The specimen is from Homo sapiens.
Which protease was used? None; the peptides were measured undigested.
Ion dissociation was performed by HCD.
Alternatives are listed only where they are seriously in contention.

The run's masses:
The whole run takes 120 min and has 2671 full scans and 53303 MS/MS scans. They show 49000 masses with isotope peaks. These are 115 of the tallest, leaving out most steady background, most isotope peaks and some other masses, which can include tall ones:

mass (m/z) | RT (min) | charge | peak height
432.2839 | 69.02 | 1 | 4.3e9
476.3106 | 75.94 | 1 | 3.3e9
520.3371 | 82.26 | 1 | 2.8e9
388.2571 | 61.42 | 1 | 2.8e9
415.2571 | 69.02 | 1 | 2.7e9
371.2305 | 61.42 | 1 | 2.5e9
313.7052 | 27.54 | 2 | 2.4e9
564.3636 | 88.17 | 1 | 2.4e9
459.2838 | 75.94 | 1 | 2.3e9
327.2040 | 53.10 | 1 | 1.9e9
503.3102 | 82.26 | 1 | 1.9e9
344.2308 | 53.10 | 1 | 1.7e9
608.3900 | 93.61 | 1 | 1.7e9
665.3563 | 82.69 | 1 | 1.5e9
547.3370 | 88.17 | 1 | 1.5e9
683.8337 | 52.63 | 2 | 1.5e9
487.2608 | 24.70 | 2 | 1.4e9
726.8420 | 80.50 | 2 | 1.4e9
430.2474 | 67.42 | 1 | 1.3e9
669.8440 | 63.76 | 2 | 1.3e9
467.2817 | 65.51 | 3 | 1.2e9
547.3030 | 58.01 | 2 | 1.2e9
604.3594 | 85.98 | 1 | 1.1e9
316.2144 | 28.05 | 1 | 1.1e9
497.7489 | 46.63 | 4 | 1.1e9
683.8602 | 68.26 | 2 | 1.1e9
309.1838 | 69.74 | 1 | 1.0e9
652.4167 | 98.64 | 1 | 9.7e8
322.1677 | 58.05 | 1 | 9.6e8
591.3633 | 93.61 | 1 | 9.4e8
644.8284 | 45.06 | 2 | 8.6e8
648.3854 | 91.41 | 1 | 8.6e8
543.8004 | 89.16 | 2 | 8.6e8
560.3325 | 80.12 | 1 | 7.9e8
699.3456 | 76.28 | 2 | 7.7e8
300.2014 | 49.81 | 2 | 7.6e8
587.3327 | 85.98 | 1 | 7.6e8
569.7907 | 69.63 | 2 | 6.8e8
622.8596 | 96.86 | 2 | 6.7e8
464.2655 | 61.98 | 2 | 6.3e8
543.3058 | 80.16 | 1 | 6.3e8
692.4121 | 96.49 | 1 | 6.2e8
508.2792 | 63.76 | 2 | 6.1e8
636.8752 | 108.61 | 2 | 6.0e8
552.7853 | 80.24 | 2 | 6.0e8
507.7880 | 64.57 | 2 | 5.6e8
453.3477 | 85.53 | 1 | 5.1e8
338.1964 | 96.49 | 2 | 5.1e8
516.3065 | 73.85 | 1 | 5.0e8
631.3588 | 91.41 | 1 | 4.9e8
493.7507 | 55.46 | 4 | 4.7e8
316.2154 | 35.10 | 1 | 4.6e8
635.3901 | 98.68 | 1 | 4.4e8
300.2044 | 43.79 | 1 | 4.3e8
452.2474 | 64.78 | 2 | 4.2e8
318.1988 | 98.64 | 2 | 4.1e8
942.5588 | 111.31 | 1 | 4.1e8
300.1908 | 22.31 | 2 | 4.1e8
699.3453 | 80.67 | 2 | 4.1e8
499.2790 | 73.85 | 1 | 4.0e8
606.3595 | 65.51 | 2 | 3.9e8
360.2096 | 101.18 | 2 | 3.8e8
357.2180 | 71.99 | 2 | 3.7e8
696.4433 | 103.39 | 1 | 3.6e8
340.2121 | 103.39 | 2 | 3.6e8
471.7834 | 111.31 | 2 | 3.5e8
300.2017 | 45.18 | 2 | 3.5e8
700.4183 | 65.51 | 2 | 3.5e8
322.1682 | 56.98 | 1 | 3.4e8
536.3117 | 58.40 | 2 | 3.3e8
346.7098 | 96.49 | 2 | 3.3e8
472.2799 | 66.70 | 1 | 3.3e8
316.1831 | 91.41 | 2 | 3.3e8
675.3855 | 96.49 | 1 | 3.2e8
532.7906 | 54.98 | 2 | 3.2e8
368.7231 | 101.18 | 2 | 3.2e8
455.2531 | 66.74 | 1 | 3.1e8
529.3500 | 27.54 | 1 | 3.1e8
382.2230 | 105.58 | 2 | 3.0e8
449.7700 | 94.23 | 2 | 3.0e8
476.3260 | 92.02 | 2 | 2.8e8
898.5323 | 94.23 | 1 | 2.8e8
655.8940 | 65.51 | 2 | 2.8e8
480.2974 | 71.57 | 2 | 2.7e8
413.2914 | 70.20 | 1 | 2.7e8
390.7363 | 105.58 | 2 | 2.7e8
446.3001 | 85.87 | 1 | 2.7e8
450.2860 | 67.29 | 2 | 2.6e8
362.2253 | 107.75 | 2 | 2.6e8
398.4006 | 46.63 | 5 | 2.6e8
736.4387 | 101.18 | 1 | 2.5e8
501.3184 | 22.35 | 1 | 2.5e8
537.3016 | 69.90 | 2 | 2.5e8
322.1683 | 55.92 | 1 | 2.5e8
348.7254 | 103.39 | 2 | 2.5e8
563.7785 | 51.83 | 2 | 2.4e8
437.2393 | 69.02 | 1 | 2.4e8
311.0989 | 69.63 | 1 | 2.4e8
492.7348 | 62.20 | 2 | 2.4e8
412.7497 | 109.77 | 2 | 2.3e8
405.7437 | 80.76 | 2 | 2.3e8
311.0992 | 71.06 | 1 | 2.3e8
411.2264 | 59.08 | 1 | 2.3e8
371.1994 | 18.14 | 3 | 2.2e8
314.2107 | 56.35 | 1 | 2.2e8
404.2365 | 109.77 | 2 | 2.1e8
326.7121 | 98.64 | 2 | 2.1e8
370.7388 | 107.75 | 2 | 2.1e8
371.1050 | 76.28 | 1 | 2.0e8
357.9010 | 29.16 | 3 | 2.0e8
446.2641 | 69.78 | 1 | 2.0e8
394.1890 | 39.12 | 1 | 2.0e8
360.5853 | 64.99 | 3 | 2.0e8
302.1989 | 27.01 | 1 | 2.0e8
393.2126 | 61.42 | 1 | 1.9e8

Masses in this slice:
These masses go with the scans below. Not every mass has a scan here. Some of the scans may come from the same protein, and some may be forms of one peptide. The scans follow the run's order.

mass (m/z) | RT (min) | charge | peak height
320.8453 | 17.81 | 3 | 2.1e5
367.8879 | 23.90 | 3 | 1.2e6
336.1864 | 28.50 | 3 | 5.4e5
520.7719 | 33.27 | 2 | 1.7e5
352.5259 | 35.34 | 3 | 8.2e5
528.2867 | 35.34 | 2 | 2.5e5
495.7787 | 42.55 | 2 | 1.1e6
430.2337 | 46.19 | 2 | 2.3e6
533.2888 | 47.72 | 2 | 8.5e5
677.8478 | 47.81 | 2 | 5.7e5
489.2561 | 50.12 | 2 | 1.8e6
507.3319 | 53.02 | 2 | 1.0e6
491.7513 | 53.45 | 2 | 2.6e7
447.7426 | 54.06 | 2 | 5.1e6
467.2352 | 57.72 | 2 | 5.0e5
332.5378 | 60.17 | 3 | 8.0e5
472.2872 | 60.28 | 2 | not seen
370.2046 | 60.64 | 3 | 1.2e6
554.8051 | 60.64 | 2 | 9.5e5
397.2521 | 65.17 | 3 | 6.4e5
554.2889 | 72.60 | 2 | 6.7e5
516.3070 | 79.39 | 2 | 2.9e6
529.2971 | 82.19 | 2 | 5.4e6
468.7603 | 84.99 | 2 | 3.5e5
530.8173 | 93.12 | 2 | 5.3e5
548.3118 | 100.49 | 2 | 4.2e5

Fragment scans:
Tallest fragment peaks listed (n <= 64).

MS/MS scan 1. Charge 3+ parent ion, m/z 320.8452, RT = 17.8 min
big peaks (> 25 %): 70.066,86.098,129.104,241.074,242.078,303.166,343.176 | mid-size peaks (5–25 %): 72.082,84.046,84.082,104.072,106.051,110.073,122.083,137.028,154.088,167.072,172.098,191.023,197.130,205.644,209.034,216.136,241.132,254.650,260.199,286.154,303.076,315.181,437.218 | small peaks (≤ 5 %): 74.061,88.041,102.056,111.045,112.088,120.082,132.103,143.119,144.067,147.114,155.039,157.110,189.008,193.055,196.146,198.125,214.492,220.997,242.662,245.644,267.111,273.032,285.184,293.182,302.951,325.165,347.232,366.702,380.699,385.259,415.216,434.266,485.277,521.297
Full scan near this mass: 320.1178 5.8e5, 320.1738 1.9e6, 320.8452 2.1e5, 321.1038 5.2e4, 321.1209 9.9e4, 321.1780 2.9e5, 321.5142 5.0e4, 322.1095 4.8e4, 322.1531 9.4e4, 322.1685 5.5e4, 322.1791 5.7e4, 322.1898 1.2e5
Putative peptide: REGPSSSKL
Certainty: 99%
Annotation: 132.10 -> y1, 260.20 -> y2, 347.23 -> y3, 434.27 -> y4, 521.30 -> y5, 286.15 -> b2, 343.18 -> b3, 415.22 -> b8^2+, 325.17 -> b3-H2O, 315.18 -> a3, 303.17 -> int(SSK), 70.07 -> imm P, 84.05 -> imm E-H2O, 84.08 -> imm K-NH3, 86.10 -> imm L/I, 102.06 -> imm E, 112.09 -> imm R-NH3

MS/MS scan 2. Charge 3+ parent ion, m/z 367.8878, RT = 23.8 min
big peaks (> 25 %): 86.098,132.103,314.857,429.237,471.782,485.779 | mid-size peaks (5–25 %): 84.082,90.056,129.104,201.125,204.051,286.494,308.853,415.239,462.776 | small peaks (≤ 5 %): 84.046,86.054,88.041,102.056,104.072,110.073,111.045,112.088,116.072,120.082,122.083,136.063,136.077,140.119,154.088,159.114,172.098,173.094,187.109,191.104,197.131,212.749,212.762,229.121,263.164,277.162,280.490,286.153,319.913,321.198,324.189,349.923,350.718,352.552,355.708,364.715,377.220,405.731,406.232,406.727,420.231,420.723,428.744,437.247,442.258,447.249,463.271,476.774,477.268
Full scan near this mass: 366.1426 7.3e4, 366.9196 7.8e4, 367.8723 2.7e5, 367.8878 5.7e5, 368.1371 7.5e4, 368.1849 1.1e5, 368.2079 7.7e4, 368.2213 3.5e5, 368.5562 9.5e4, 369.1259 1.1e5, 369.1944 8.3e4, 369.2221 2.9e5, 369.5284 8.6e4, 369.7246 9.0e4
Putative peptide: REKARSELL
Certainty: 98%
Annotation: 132.10 -> y1, 286.15 -> b2, 321.20 -> b5^2+, 364.72 -> b6^2+, 429.24 -> b7^2+, 485.78 -> b8^2+, 355.71 -> b6-H2O^2+, 420.23 -> b7-H2O^2+, 420.72 -> b7-NH3^2+, 476.77 -> b8-H2O^2+, 477.27 -> b8-NH3^2+, 84.05 -> imm E-H2O, 84.08 -> imm K-NH3, 86.10 -> imm L/I, 102.06 -> imm E, 112.09 -> imm R-NH3

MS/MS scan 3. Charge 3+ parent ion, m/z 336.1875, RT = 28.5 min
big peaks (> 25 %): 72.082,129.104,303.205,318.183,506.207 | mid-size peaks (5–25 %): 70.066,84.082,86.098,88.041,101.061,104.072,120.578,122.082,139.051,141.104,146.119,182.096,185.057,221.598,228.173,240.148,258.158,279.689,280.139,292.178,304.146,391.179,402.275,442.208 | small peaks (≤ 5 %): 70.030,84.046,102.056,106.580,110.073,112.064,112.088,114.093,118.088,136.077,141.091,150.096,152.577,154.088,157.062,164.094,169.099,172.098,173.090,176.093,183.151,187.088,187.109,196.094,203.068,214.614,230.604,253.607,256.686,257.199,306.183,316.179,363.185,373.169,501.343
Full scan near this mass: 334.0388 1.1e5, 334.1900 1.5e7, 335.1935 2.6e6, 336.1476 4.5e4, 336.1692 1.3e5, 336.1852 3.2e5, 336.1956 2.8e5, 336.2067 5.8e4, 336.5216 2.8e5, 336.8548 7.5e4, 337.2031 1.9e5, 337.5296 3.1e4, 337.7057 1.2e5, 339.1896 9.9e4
Putative peptide: RM[Oxidation]SDVVKGV
Certainty: 99%
Annotation: 118.09 -> y1, 303.21 -> y3, 402.28 -> y4, 501.34 -> y5, 304.15 -> b2, 152.58 -> b2^2+, 391.18 -> b3, 196.09 -> b3^2+, 506.21 -> b4, 253.61 -> b4^2+, 240.15 -> b2-CH4SO, 373.17 -> b3-H2O, 187.09 -> b3-H2O^2+, 442.21 -> b4-CH4SO, 363.19 -> a3, 72.08 -> imm V, 84.08 -> imm K-NH3, 88.04 -> imm D, 112.09 -> imm R-NH3

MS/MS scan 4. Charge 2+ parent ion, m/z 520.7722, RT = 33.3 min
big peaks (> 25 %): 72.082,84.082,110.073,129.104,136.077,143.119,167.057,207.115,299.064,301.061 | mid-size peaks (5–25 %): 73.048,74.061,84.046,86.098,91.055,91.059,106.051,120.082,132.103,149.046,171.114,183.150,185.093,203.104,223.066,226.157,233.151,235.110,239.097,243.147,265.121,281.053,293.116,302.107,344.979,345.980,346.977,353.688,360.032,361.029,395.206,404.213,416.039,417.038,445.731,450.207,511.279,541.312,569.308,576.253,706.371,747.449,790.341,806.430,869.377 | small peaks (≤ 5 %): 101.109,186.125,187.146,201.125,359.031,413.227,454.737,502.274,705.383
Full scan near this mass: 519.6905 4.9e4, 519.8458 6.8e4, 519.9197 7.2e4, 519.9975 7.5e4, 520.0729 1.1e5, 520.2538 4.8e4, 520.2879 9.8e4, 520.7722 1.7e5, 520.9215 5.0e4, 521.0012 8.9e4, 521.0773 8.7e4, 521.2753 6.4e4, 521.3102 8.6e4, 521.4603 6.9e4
Putative peptide: YATTENKTL
Certainty: 99%
Annotation: 132.10 -> y1, 233.15 -> y2, 705.38 -> y6, 806.43 -> y7, 235.11 -> b2, 395.21 -> y7-NH3^2+, 207.12 -> a2, 74.06 -> imm T, 84.05 -> imm E-H2O, 84.08 -> imm K-NH3, 86.10 -> imm L/I, 101.11 -> imm K, 136.08 -> imm Y

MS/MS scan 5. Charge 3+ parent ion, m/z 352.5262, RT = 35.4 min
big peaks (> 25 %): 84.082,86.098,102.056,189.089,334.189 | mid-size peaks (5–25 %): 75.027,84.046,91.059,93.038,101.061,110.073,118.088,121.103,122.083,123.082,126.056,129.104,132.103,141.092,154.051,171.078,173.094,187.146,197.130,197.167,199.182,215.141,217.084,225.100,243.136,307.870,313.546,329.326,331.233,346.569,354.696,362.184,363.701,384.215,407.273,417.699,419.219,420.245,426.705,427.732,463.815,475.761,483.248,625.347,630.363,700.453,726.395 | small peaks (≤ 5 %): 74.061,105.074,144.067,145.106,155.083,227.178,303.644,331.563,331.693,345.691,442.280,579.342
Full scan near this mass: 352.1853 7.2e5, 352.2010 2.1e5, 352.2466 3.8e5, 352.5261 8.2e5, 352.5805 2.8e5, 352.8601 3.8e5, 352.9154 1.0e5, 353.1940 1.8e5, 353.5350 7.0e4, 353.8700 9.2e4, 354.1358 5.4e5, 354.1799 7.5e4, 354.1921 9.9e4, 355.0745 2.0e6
Putative peptide: SELTARHEL
Certainty: 99%
Annotation: 132.10 -> y1, 625.35 -> y5, 726.40 -> y6, 363.70 -> y6^2+, 420.25 -> y7^2+, 217.08 -> b2, 243.14 -> y2-H2O, 354.70 -> y6-H2O^2+, 475.76 -> y8-H2O^2+, 189.09 -> a2, 442.28 -> int(LTAR), 74.06 -> imm T, 84.05 -> imm E-H2O, 86.10 -> imm L/I, 102.06 -> imm E, 110.07 -> imm H

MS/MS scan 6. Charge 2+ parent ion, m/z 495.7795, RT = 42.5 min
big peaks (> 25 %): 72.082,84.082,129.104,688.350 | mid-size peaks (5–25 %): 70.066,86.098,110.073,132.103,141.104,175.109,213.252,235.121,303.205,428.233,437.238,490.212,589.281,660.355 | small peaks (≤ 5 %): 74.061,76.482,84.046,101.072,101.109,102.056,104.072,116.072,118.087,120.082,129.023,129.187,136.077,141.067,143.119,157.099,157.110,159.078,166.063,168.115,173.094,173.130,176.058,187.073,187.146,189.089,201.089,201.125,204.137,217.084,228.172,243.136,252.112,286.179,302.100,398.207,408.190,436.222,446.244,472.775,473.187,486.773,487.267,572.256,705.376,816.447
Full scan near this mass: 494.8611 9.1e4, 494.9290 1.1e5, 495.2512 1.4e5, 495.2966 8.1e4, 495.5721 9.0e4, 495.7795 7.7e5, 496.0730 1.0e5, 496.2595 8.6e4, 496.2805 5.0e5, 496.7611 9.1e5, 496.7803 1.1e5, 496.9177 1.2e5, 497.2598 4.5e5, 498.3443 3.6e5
Relative to scan 3, this peptide measures about 16.00 Da lighter. Recurring here: scan 3's y1 and y3. Shifted by that mass: that scan's b4 to 490.21.
Putative peptide: RMSDVVKGV
Certainty: 99%
Annotation: 118.09 -> y1, 175.11 -> y2, 303.21 -> y3, 490.21 -> b4, 589.28 -> b5, 688.35 -> b6, 816.45 -> b7, 437.24 -> b8^2+, 157.10 -> y2-H2O, 286.18 -> y3-NH3, 473.19 -> b4-NH3, 572.26 -> b5-NH3, 428.23 -> b8-H2O^2+, 660.36 -> a6, 486.77 -> prec-H2O^2+, 487.27 -> prec-NH3^2+, 72.08 -> imm V, 84.08 -> imm K-NH3, 101.11 -> imm K

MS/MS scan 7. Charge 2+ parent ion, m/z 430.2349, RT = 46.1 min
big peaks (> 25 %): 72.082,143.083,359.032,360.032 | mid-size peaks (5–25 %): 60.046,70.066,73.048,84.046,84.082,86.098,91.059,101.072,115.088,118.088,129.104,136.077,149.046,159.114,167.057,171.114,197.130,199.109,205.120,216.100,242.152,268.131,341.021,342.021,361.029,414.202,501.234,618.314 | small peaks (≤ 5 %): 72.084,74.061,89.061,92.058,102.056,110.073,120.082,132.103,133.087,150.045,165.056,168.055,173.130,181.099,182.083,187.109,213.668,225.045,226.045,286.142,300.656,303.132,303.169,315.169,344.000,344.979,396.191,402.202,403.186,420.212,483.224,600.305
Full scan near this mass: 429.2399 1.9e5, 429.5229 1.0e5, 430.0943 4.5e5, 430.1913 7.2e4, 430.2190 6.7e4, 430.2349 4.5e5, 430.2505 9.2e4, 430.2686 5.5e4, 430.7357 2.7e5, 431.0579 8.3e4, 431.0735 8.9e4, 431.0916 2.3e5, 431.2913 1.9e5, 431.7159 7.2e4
Putative peptide: AAVPTSQSV
Certainty: 99%
Annotation: 118.09 -> y1, 205.12 -> y2, 420.21 -> y4, 618.31 -> y6, 143.08 -> b2, 242.15 -> b3, 187.11 -> y2-H2O, 315.17 -> y3-H2O, 402.20 -> y4-H2O, 403.19 -> y4-NH3, 600.31 -> y6-H2O, 115.09 -> a2, 268.13 -> int(PTS-H2O), 286.14 -> int(PTS), 303.13 -> int(SQS), 414.20 -> int(PTSQ), 501.23 -> int(PTSQS), 60.05 -> imm S, 70.07 -> imm P, 72.08 -> imm V, 74.06 -> imm T, 84.05 -> imm Q-NH3, 101.07 -> imm Q

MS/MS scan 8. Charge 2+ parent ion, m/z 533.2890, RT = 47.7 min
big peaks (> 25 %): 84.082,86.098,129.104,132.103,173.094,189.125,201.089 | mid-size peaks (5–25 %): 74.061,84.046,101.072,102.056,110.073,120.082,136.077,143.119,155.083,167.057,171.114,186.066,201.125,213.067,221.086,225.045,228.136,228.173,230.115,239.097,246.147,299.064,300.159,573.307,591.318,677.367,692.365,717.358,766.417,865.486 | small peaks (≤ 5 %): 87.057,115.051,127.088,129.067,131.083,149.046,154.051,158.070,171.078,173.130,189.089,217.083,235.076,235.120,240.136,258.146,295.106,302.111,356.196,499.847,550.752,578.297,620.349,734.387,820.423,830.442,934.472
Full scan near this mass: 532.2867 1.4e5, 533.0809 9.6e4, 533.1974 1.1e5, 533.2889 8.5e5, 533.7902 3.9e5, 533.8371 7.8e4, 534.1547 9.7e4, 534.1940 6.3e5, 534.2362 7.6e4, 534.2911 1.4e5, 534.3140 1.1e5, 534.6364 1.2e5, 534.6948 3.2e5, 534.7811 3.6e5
Putative peptide: AEVKYTQGGL
Certainty: 99%
Annotation: 132.10 -> y1, 189.13 -> y2, 246.15 -> y3, 766.42 -> y7, 865.49 -> y8, 201.09 -> b2, 300.16 -> b3, 591.32 -> b5, 692.37 -> b6, 820.42 -> b7, 934.47 -> b9, 171.11 -> y2-H2O, 228.14 -> y3-H2O, 356.20 -> y4-H2O, 573.31 -> b5-H2O, 173.09 -> a2, 87.06 -> int(GG-CO), 115.05 -> int(GG), 228.17 -> int(VK), 230.12 -> int(TQ), 74.06 -> imm T, 84.05 -> imm E-H2O, 84.08 -> imm K-NH3, 86.10 -> imm L/I, 101.07 -> imm Q, 102.06 -> imm E, 136.08 -> imm Y

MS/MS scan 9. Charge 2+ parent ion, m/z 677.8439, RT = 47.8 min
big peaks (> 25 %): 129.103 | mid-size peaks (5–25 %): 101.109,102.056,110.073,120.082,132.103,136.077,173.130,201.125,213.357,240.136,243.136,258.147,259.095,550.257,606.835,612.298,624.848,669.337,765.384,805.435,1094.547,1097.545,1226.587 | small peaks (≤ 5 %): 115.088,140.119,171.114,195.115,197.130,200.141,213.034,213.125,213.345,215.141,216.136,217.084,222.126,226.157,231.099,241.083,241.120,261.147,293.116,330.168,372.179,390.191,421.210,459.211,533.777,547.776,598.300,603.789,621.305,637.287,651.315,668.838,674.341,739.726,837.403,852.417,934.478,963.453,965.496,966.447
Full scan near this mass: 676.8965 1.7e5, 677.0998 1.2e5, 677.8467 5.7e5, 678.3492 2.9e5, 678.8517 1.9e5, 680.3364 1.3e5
Putative peptide: KEYESKSLEEL
Certainty: 90%
Annotation: 132.10 -> y1, 261.15 -> y2, 390.19 -> y3, 805.44 -> y7, 934.48 -> y8, 1097.55 -> y9, 1226.59 -> y10, 258.15 -> b2, 421.21 -> b3, 550.26 -> b4, 637.29 -> b5, 765.38 -> b6, 852.42 -> b7, 965.50 -> b8, 1094.55 -> b9, 547.78 -> b9^2+, 612.30 -> b10^2+, 243.14 -> y2-H2O, 372.18 -> y3-H2O, 240.14 -> b2-H2O, 241.12 -> b2-NH3, 603.79 -> b10-NH3^2+, 101.11 -> a1, 668.84 -> prec-H2O^2+, 669.34 -> prec-NH3^2+, 173.13 -> int(SL-CO), 201.13 -> int(SL), 216.14 -> int(SK), 217.08 -> int(ES), 231.10 -> int(EE-CO), 241.08 -> int(EE-H2O), 259.10 -> int(EE), 293.12 -> int(EY), 330.17 -> int(SLE), 459.21 -> int(SLEE), 102.06 -> imm E, 136.08 -> imm Y

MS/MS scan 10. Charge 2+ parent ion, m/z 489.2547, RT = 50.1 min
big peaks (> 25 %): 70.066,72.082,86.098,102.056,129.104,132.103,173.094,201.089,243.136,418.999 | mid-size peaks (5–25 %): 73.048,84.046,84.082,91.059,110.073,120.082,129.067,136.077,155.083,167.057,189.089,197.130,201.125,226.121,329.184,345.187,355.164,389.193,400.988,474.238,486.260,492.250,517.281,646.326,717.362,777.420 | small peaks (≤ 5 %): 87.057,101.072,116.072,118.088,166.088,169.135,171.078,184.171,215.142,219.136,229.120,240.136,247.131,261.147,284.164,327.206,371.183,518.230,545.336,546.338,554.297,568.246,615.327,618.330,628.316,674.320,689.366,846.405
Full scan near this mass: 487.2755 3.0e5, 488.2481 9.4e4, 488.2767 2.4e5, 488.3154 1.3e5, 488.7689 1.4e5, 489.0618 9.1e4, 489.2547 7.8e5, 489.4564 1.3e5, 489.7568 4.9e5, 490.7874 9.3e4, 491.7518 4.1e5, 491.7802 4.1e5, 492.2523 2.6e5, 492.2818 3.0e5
Putative peptide: AEKYPGAEL
Certainty: 99%
Annotation: 132.10 -> y1, 261.15 -> y2, 486.26 -> y5, 777.42 -> y7, 201.09 -> b2, 329.18 -> b3, 492.25 -> b4, 646.33 -> b6, 717.36 -> b7, 846.41 -> b8, 243.14 -> y2-H2O, 474.24 -> b4-H2O, 628.32 -> b6-H2O, 173.09 -> a2, 618.33 -> a6, 689.37 -> a7, 101.07 -> int(GA-CO), 129.07 -> int(GA), 155.08 -> int(PG), 226.12 -> int(PGA), 355.16 -> int(PGAE), 70.07 -> imm P, 84.05 -> imm E-H2O, 84.08 -> imm K-NH3, 86.10 -> imm L/I, 102.06 -> imm E, 136.08 -> imm Y

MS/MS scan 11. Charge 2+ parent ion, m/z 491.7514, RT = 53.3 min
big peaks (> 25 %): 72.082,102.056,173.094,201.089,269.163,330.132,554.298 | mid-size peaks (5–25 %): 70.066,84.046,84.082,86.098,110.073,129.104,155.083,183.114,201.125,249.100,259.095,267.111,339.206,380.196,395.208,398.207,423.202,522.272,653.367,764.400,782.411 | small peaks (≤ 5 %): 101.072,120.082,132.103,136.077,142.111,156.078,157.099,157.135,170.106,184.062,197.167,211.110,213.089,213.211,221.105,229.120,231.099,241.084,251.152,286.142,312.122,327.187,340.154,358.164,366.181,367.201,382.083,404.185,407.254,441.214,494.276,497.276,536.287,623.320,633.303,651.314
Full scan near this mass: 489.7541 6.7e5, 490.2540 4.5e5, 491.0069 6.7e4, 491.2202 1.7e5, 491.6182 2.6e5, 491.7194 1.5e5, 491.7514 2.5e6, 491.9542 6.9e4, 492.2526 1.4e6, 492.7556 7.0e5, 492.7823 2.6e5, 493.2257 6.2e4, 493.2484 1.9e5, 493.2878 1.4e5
Putative peptide: AEEVGVEHL
Certainty: 99%
Annotation: 132.10 -> y1, 269.16 -> y2, 398.21 -> y3, 497.28 -> y4, 554.30 -> y5, 653.37 -> y6, 327.19 -> y6^2+, 782.41 -> y7, 201.09 -> b2, 330.13 -> b3, 251.15 -> y2-H2O, 380.20 -> y3-H2O, 536.29 -> y5-H2O, 764.40 -> y7-H2O, 312.12 -> b3-H2O, 173.09 -> a2, 129.10 -> int(VG-CO), 157.10 -> int(VG), 201.13 -> int(EV-CO), 211.11 -> int(EV-H2O), 229.12 -> int(EV), 231.10 -> int(EE-CO), 241.08 -> int(EE-H2O), 249.10 -> int(EH-H2O), 259.10 -> int(EE), 267.11 -> int(EH), 286.14 -> int(EVG), 340.15 -> int(EEV-H2O), 358.16 -> int(EEV), 366.18 -> int(VEH), 423.20 -> int(GVEH), 72.08 -> imm V, 84.05 -> imm E-H2O, 86.10 -> imm L/I, 102.06 -> imm E, 110.07 -> imm H

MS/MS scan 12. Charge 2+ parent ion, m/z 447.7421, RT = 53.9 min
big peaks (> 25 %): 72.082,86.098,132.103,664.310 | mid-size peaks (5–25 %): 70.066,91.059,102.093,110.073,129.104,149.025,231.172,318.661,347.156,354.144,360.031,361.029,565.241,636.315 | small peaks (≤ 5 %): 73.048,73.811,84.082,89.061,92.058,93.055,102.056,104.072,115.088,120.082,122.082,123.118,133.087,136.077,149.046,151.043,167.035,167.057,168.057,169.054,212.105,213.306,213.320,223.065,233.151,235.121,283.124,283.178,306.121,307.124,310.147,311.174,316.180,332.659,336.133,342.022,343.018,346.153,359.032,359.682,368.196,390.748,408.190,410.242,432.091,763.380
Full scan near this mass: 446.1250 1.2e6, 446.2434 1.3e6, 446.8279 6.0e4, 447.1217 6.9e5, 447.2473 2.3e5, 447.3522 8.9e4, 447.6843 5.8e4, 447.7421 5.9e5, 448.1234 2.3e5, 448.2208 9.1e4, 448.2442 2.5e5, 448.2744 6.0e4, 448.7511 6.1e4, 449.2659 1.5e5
Putative peptide: SEHPNVVL
Certainty: 95%
Annotation: 132.10 -> y1, 231.17 -> y2, 354.14 -> b3, 565.24 -> b5, 283.12 -> b5^2+, 664.31 -> b6, 332.66 -> b6^2+, 763.38 -> b7, 336.13 -> b3-H2O, 636.32 -> a6, 212.11 -> int(PN), 235.12 -> int(HP), 311.17 -> int(PNV), 410.24 -> int(PNVV), 70.07 -> imm P, 72.08 -> imm V, 86.10 -> imm L/I, 102.06 -> imm E, 110.07 -> imm H

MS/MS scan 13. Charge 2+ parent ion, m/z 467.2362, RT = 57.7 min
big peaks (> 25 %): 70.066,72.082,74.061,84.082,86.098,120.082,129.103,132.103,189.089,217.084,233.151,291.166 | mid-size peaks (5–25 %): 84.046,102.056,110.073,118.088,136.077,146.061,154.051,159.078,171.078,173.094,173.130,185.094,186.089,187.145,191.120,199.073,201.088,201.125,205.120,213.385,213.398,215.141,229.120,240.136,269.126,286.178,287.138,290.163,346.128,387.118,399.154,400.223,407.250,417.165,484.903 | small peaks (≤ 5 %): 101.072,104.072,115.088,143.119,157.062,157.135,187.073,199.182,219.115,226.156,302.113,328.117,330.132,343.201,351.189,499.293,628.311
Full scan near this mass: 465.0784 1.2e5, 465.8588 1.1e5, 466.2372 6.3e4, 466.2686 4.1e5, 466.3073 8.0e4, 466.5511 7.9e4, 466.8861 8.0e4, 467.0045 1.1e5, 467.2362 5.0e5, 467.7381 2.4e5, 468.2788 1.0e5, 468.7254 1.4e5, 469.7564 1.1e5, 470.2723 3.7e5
Putative peptide: SEEAVGGATL
Certainty: 99%
Annotation: 132.10 -> y1, 233.15 -> y2, 217.08 -> b2, 346.13 -> b3, 417.17 -> b4, 215.14 -> y2-H2O, 286.18 -> y3-H2O, 343.20 -> y4-H2O, 400.22 -> y5-H2O, 499.29 -> y6-H2O, 199.07 -> b2-H2O, 328.12 -> b3-H2O, 399.15 -> b4-H2O, 189.09 -> a2, 173.09 -> int(AT), 186.09 -> int(GGA), 201.09 -> int(EA), 287.14 -> int(GGAT), 330.13 -> int(EEA), 72.08 -> imm V, 74.06 -> imm T, 84.05 -> imm E-H2O, 86.10 -> imm L/I, 102.06 -> imm E

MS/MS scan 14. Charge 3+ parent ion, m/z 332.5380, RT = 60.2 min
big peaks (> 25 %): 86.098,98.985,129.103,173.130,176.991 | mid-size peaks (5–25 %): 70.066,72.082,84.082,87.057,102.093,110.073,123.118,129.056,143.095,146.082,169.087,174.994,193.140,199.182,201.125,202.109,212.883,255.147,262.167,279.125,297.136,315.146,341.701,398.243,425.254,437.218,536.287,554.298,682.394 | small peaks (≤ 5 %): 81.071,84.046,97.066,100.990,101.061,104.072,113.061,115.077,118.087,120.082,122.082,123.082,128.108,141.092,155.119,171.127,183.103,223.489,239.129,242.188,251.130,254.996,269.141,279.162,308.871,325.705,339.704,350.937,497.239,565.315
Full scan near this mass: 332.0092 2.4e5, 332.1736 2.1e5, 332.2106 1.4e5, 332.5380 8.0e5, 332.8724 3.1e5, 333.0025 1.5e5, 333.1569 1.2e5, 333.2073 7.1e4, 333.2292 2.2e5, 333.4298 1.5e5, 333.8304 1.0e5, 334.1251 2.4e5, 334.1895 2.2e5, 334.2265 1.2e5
Putative peptide: SLLKEGIHV
Certainty: 99%
Annotation: 118.09 -> y1, 255.15 -> y2, 425.25 -> y4, 554.30 -> y5, 682.39 -> y6, 341.70 -> y6^2+, 398.24 -> y7^2+, 201.13 -> b2, 536.29 -> y5-H2O, 173.13 -> a2, 437.22 -> int(EGIH), 72.08 -> imm V, 84.05 -> imm E-H2O, 84.08 -> imm K-NH3, 86.10 -> imm L/I, 110.07 -> imm H

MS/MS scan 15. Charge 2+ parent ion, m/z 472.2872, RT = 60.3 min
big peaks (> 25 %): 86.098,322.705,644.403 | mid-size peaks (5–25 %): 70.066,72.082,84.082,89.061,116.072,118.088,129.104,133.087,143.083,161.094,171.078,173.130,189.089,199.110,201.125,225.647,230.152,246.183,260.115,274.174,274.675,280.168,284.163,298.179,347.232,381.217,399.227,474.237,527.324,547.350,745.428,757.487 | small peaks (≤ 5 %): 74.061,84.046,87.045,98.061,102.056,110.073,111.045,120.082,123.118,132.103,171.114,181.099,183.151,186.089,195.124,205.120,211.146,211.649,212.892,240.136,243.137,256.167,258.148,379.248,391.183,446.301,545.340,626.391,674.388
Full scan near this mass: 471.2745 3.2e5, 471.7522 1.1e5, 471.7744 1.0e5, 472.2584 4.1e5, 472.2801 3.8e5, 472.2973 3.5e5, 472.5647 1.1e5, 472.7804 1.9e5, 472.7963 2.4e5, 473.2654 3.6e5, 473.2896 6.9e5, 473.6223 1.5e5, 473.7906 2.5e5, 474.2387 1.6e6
Putative peptide: no reliable match

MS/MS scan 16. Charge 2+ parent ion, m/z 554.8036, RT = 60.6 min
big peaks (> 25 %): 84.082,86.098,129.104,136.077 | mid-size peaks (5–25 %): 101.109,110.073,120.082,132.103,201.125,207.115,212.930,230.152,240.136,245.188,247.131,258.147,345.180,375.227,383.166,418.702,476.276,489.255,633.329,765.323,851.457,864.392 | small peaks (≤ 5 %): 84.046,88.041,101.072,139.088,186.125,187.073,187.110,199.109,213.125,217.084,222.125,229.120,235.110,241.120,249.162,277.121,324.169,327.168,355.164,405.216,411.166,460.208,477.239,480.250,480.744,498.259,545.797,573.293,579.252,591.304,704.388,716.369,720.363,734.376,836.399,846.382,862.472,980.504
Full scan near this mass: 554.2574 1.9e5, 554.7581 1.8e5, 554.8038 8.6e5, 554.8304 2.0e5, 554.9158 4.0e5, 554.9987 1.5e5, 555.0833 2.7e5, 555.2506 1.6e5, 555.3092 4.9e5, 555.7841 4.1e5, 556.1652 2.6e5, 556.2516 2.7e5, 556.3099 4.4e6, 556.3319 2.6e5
Putative peptide: KEFLDTKDL
Certainty: 99%
Annotation: 132.10 -> y1, 247.13 -> y2, 375.23 -> y3, 476.28 -> y4, 591.30 -> y5, 704.39 -> y6, 851.46 -> y7, 980.50 -> y8, 258.15 -> b2, 405.22 -> b3, 633.33 -> b5, 734.38 -> b6, 862.47 -> b7, 489.26 -> b8^2+, 229.12 -> y2-H2O, 573.29 -> y5-H2O, 240.14 -> b2-H2O, 241.12 -> b2-NH3, 716.37 -> b6-H2O, 480.25 -> b8-H2O^2+, 480.74 -> b8-NH3^2+, 101.11 -> a1, 230.15 -> a2, 545.80 -> prec-H2O^2+, 327.17 -> int(DTK-H2O), 345.18 -> int(DTK), 460.21 -> int(DTKD), 477.24 -> int(FLDT), 84.05 -> imm E-H2O, 84.08 -> imm K-NH3, 86.10 -> imm L/I, 88.04 -> imm D, 120.08 -> imm F

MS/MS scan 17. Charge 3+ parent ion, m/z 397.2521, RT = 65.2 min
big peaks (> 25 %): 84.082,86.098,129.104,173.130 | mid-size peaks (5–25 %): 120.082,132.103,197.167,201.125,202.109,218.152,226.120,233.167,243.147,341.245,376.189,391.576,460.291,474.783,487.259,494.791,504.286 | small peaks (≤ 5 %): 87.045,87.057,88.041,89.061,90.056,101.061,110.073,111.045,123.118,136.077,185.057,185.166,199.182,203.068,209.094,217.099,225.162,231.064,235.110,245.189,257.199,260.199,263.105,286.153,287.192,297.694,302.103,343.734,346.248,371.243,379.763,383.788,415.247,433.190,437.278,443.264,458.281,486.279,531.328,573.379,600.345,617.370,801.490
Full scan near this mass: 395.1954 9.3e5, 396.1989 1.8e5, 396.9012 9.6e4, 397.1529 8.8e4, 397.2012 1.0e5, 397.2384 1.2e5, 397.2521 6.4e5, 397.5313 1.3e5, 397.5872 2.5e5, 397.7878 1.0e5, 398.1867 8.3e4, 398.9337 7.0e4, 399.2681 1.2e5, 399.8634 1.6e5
Putative peptide: KLFDLLNKKA
Certainty: 99%
Annotation: 90.06 -> y1, 218.15 -> y2, 346.25 -> y3, 460.29 -> y4, 573.38 -> y5, 287.19 -> y5^2+, 343.73 -> y6^2+, 801.49 -> y7, 474.78 -> y8^2+, 531.33 -> y9^2+, 504.29 -> b4, 617.37 -> b5, 201.13 -> y2-NH3, 443.26 -> y4-NH3, 225.16 -> b2-NH3, 371.24 -> b3-H2O, 486.28 -> b4-H2O, 487.26 -> b4-NH3, 600.35 -> b5-NH3, 391.58 -> prec-NH3^3+, 235.11 -> int(FD-CO), 243.15 -> int(NK), 257.20 -> int(KK), 263.11 -> int(FD), 376.19 -> int(LFD), 84.08 -> imm K-NH3, 86.10 -> imm L/I, 87.06 -> imm N, 88.04 -> imm D, 120.08 -> imm F

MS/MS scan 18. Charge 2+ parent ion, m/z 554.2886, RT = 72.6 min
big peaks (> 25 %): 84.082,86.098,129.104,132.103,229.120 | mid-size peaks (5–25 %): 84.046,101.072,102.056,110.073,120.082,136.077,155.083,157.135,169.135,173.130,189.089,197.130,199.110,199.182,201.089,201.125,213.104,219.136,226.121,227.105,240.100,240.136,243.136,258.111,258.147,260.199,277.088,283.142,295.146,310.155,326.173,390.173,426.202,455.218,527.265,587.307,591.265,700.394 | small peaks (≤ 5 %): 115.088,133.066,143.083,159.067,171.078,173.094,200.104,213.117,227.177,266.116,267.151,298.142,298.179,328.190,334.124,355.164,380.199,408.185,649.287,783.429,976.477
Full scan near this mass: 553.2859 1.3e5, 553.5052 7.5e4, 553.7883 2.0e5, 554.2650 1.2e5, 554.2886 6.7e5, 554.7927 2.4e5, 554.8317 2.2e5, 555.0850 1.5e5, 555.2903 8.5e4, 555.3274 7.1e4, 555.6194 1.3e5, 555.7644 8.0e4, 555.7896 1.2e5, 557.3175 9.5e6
Putative peptide: KESLELM[Oxidation]EL
Certainty: 99%
Annotation: 132.10 -> y1, 408.19 -> y3, 258.15 -> b2, 587.31 -> b5, 700.39 -> b6, 976.48 -> b8, 243.14 -> y2-H2O, 390.17 -> y3-H2O, 240.14 -> b2-H2O, 783.43 -> b7-CH4SO, 84.05 -> imm E-H2O, 84.08 -> imm K-NH3, 86.10 -> imm L/I, 102.06 -> imm E

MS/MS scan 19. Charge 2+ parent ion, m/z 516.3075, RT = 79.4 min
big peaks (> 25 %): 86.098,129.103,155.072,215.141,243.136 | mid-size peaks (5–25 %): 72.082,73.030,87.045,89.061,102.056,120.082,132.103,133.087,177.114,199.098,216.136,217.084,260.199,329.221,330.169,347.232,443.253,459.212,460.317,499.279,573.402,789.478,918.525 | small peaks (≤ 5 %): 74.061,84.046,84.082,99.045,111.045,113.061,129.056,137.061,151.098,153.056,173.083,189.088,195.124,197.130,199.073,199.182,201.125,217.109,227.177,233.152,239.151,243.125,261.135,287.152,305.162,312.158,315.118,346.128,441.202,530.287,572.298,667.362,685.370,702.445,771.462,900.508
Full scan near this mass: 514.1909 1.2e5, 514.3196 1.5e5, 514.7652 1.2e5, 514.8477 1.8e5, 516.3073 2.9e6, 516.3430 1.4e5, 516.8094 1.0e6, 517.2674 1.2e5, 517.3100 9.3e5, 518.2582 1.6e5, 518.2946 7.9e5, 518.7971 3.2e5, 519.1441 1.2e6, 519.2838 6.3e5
Putative peptide: LESEIISKL
Certainty: 99%
Annotation: 132.10 -> y1, 260.20 -> y2, 347.23 -> y3, 460.32 -> y4, 573.40 -> y5, 702.45 -> y6, 789.48 -> y7, 918.53 -> y8, 243.14 -> b2, 330.17 -> b3, 459.21 -> b4, 572.30 -> b5, 900.51 -> b8, 329.22 -> y3-H2O, 771.46 -> y7-H2O, 312.16 -> b3-H2O, 441.20 -> b4-H2O, 215.14 -> a2, 189.09 -> int(ES-CO), 199.07 -> int(ES-H2O), 199.18 -> int(II-CO), 201.13 -> int(IS), 216.14 -> int(SK), 217.08 -> int(ES), 227.18 -> int(II), 346.13 -> int(ESE), 443.25 -> int(SEII), 84.05 -> imm E-H2O, 84.08 -> imm K-NH3, 86.10 -> imm L/I, 102.06 -> imm E

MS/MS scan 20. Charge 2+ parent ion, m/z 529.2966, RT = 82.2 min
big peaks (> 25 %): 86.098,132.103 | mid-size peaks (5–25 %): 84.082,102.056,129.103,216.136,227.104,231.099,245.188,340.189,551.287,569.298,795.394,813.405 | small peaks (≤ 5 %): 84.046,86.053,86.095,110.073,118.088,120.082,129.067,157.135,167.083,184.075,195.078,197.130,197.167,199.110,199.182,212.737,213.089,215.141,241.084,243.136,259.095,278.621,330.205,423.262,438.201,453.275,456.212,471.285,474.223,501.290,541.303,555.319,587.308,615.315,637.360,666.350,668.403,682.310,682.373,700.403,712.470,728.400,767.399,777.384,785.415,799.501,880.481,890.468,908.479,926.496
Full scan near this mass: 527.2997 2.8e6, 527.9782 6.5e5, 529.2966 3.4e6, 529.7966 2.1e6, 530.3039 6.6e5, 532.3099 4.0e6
Putative peptide: EESKLPEIL
Certainty: 99%
Annotation: 132.10 -> y1, 245.19 -> y2, 471.29 -> y4, 712.47 -> y6, 799.50 -> y7, 259.10 -> b2, 474.22 -> b4, 587.31 -> b5, 813.41 -> b7, 926.50 -> b8, 453.28 -> y4-H2O, 241.08 -> b2-H2O, 456.21 -> b4-H2O, 569.30 -> b5-H2O, 666.35 -> b6-H2O, 795.39 -> b7-H2O, 908.48 -> b8-H2O, 102.06 -> a1, 231.10 -> a2, 785.42 -> a7, 340.19 -> int(LPE), 84.05 -> imm E-H2O, 84.08 -> imm K-NH3, 86.10 -> imm L/I

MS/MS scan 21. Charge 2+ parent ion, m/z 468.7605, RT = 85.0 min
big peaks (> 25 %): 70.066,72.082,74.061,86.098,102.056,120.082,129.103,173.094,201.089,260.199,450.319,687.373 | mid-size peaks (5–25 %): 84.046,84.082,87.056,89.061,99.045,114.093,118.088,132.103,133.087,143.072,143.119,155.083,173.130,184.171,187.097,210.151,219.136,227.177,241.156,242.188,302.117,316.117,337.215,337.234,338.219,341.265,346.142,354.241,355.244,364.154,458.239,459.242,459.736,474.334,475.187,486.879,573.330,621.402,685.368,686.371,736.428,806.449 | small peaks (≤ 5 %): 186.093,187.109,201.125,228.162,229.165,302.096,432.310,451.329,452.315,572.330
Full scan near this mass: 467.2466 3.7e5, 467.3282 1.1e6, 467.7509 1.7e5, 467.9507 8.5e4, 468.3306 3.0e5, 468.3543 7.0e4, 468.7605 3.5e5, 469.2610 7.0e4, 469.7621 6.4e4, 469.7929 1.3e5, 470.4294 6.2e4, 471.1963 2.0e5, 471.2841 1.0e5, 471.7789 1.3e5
Putative peptide: AEDFTIKL
Certainty: 99%
Annotation: 132.10 -> y1, 260.20 -> y2, 474.33 -> y4, 621.40 -> y5, 736.43 -> y6, 201.09 -> b2, 316.12 -> b3, 114.09 -> y1-H2O, 242.19 -> y2-H2O, 173.09 -> a2, 346.14 -> int(DFT-H2O), 364.15 -> int(DFT), 74.06 -> imm T, 84.05 -> imm E-H2O, 84.08 -> imm K-NH3, 86.10 -> imm L/I, 102.06 -> imm E, 120.08 -> imm F

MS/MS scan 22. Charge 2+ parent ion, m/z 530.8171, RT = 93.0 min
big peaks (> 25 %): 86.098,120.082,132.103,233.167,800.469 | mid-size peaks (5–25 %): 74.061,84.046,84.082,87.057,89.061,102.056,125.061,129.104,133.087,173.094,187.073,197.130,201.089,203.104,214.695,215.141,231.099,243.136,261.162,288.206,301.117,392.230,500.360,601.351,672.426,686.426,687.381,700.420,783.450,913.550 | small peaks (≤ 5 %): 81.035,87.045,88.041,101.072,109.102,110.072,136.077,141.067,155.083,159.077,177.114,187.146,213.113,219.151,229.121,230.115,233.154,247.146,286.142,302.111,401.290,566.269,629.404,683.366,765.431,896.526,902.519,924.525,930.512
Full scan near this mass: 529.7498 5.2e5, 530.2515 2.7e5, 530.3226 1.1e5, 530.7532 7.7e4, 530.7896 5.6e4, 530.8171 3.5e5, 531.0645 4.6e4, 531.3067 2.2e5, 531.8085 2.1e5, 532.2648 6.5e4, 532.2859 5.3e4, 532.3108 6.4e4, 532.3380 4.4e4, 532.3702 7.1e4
Putative peptide: FLNGEVIRL
Certainty: 99%
Annotation: 132.10 -> y1, 288.21 -> y2, 401.29 -> y3, 500.36 -> y4, 629.40 -> y5, 686.43 -> y6, 800.47 -> y7, 913.55 -> y8, 261.16 -> b2, 896.53 -> y8-NH3, 233.17 -> a2, 159.08 -> int(GE-CO), 187.07 -> int(GE), 229.12 -> int(EV), 286.14 -> int(GEV), 301.12 -> int(NGE), 84.05 -> imm E-H2O, 86.10 -> imm L/I, 87.06 -> imm N, 102.06 -> imm E, 120.08 -> imm F

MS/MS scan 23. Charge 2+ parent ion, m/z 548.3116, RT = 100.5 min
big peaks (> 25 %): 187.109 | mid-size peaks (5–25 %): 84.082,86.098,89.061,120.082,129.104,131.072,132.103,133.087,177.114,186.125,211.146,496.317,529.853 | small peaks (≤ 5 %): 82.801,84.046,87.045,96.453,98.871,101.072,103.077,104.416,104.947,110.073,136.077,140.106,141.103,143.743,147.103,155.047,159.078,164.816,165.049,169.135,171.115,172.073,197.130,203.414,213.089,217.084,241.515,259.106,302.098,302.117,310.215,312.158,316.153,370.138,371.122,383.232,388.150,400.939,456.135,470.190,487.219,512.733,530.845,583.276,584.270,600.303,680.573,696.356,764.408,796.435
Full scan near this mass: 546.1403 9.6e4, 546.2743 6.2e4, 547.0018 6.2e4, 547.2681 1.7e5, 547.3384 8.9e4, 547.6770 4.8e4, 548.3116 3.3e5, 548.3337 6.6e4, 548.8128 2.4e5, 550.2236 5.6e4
Putative peptide: none found

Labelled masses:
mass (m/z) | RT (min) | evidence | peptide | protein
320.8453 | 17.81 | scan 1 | REGPSSSKL | HDAC6
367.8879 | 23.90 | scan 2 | REKARSELL | GTF3C1
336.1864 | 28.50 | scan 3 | RM[Oxidation]SDVVKGV | LARP4
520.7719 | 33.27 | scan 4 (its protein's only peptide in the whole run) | YATTENKTL | BAIAP2 (rests on one peptide)
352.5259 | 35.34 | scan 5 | SELTARHEL | DIAPH1
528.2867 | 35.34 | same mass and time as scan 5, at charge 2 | SELTARHEL | DIAPH1
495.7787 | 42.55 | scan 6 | RMSDVVKGV | LARP4
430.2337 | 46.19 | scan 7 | AAVPTSQSV | ZHX1
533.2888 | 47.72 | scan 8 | AEVKYTQGGL | EMC2
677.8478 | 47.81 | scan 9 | KEYESKSLEEL | NUP98
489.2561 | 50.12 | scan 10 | AEKYPGAEL | OGDHL
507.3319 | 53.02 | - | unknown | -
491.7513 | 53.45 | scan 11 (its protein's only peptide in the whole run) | AEEVGVEHL | PSMD7 (rests on one peptide)
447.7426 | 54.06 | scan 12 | SEHPNVVL | ZHX1
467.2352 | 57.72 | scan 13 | SEEAVGGATL | HDAC6
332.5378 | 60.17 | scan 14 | SLLKEGIHV | OGDHL
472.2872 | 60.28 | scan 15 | unknown | -
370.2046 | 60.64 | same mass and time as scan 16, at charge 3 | KEFLDTKDL | PLCL2
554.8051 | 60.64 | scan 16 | KEFLDTKDL | PLCL2
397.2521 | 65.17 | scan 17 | KLFDLLNKKA | KIF2C
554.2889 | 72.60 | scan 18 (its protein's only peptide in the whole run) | KESLELM[Oxidation]EL | TP73 (rests on one peptide)
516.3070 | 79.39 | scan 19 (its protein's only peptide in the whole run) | LESEIISKL | ANKRD36 (or a close relative) (rests on one peptide)
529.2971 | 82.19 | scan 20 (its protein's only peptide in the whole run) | EESKLPEIL | OGFOD1 (rests on one peptide)
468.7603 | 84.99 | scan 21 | AEDFTIKL | PASK
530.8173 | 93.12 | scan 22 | FLNGEVIRL | HSD17B10
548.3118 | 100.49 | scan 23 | unknown | -

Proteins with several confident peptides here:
- Scans 1 and 13: 2 peptides of Protein deacetylase HDAC6 (HDAC6, Q9UBN7). These scans cover residues 842-850 and 981-990 of its 1215 residues.
- Scans 7 and 12: 2 peptides of Zinc fingers and homeoboxes protein 1 (ZHX1, Q9UKY1). These scans cover residues 91-98 and 445-453 of its 873 residues.
- Scans 10 and 14: 2 peptides of 2-oxoglutarate dehydrogenase-like, mitochondrial (OGDHL, Q9ULD0). These scans cover residues 650-658 and 931-939 of its 1010 residues.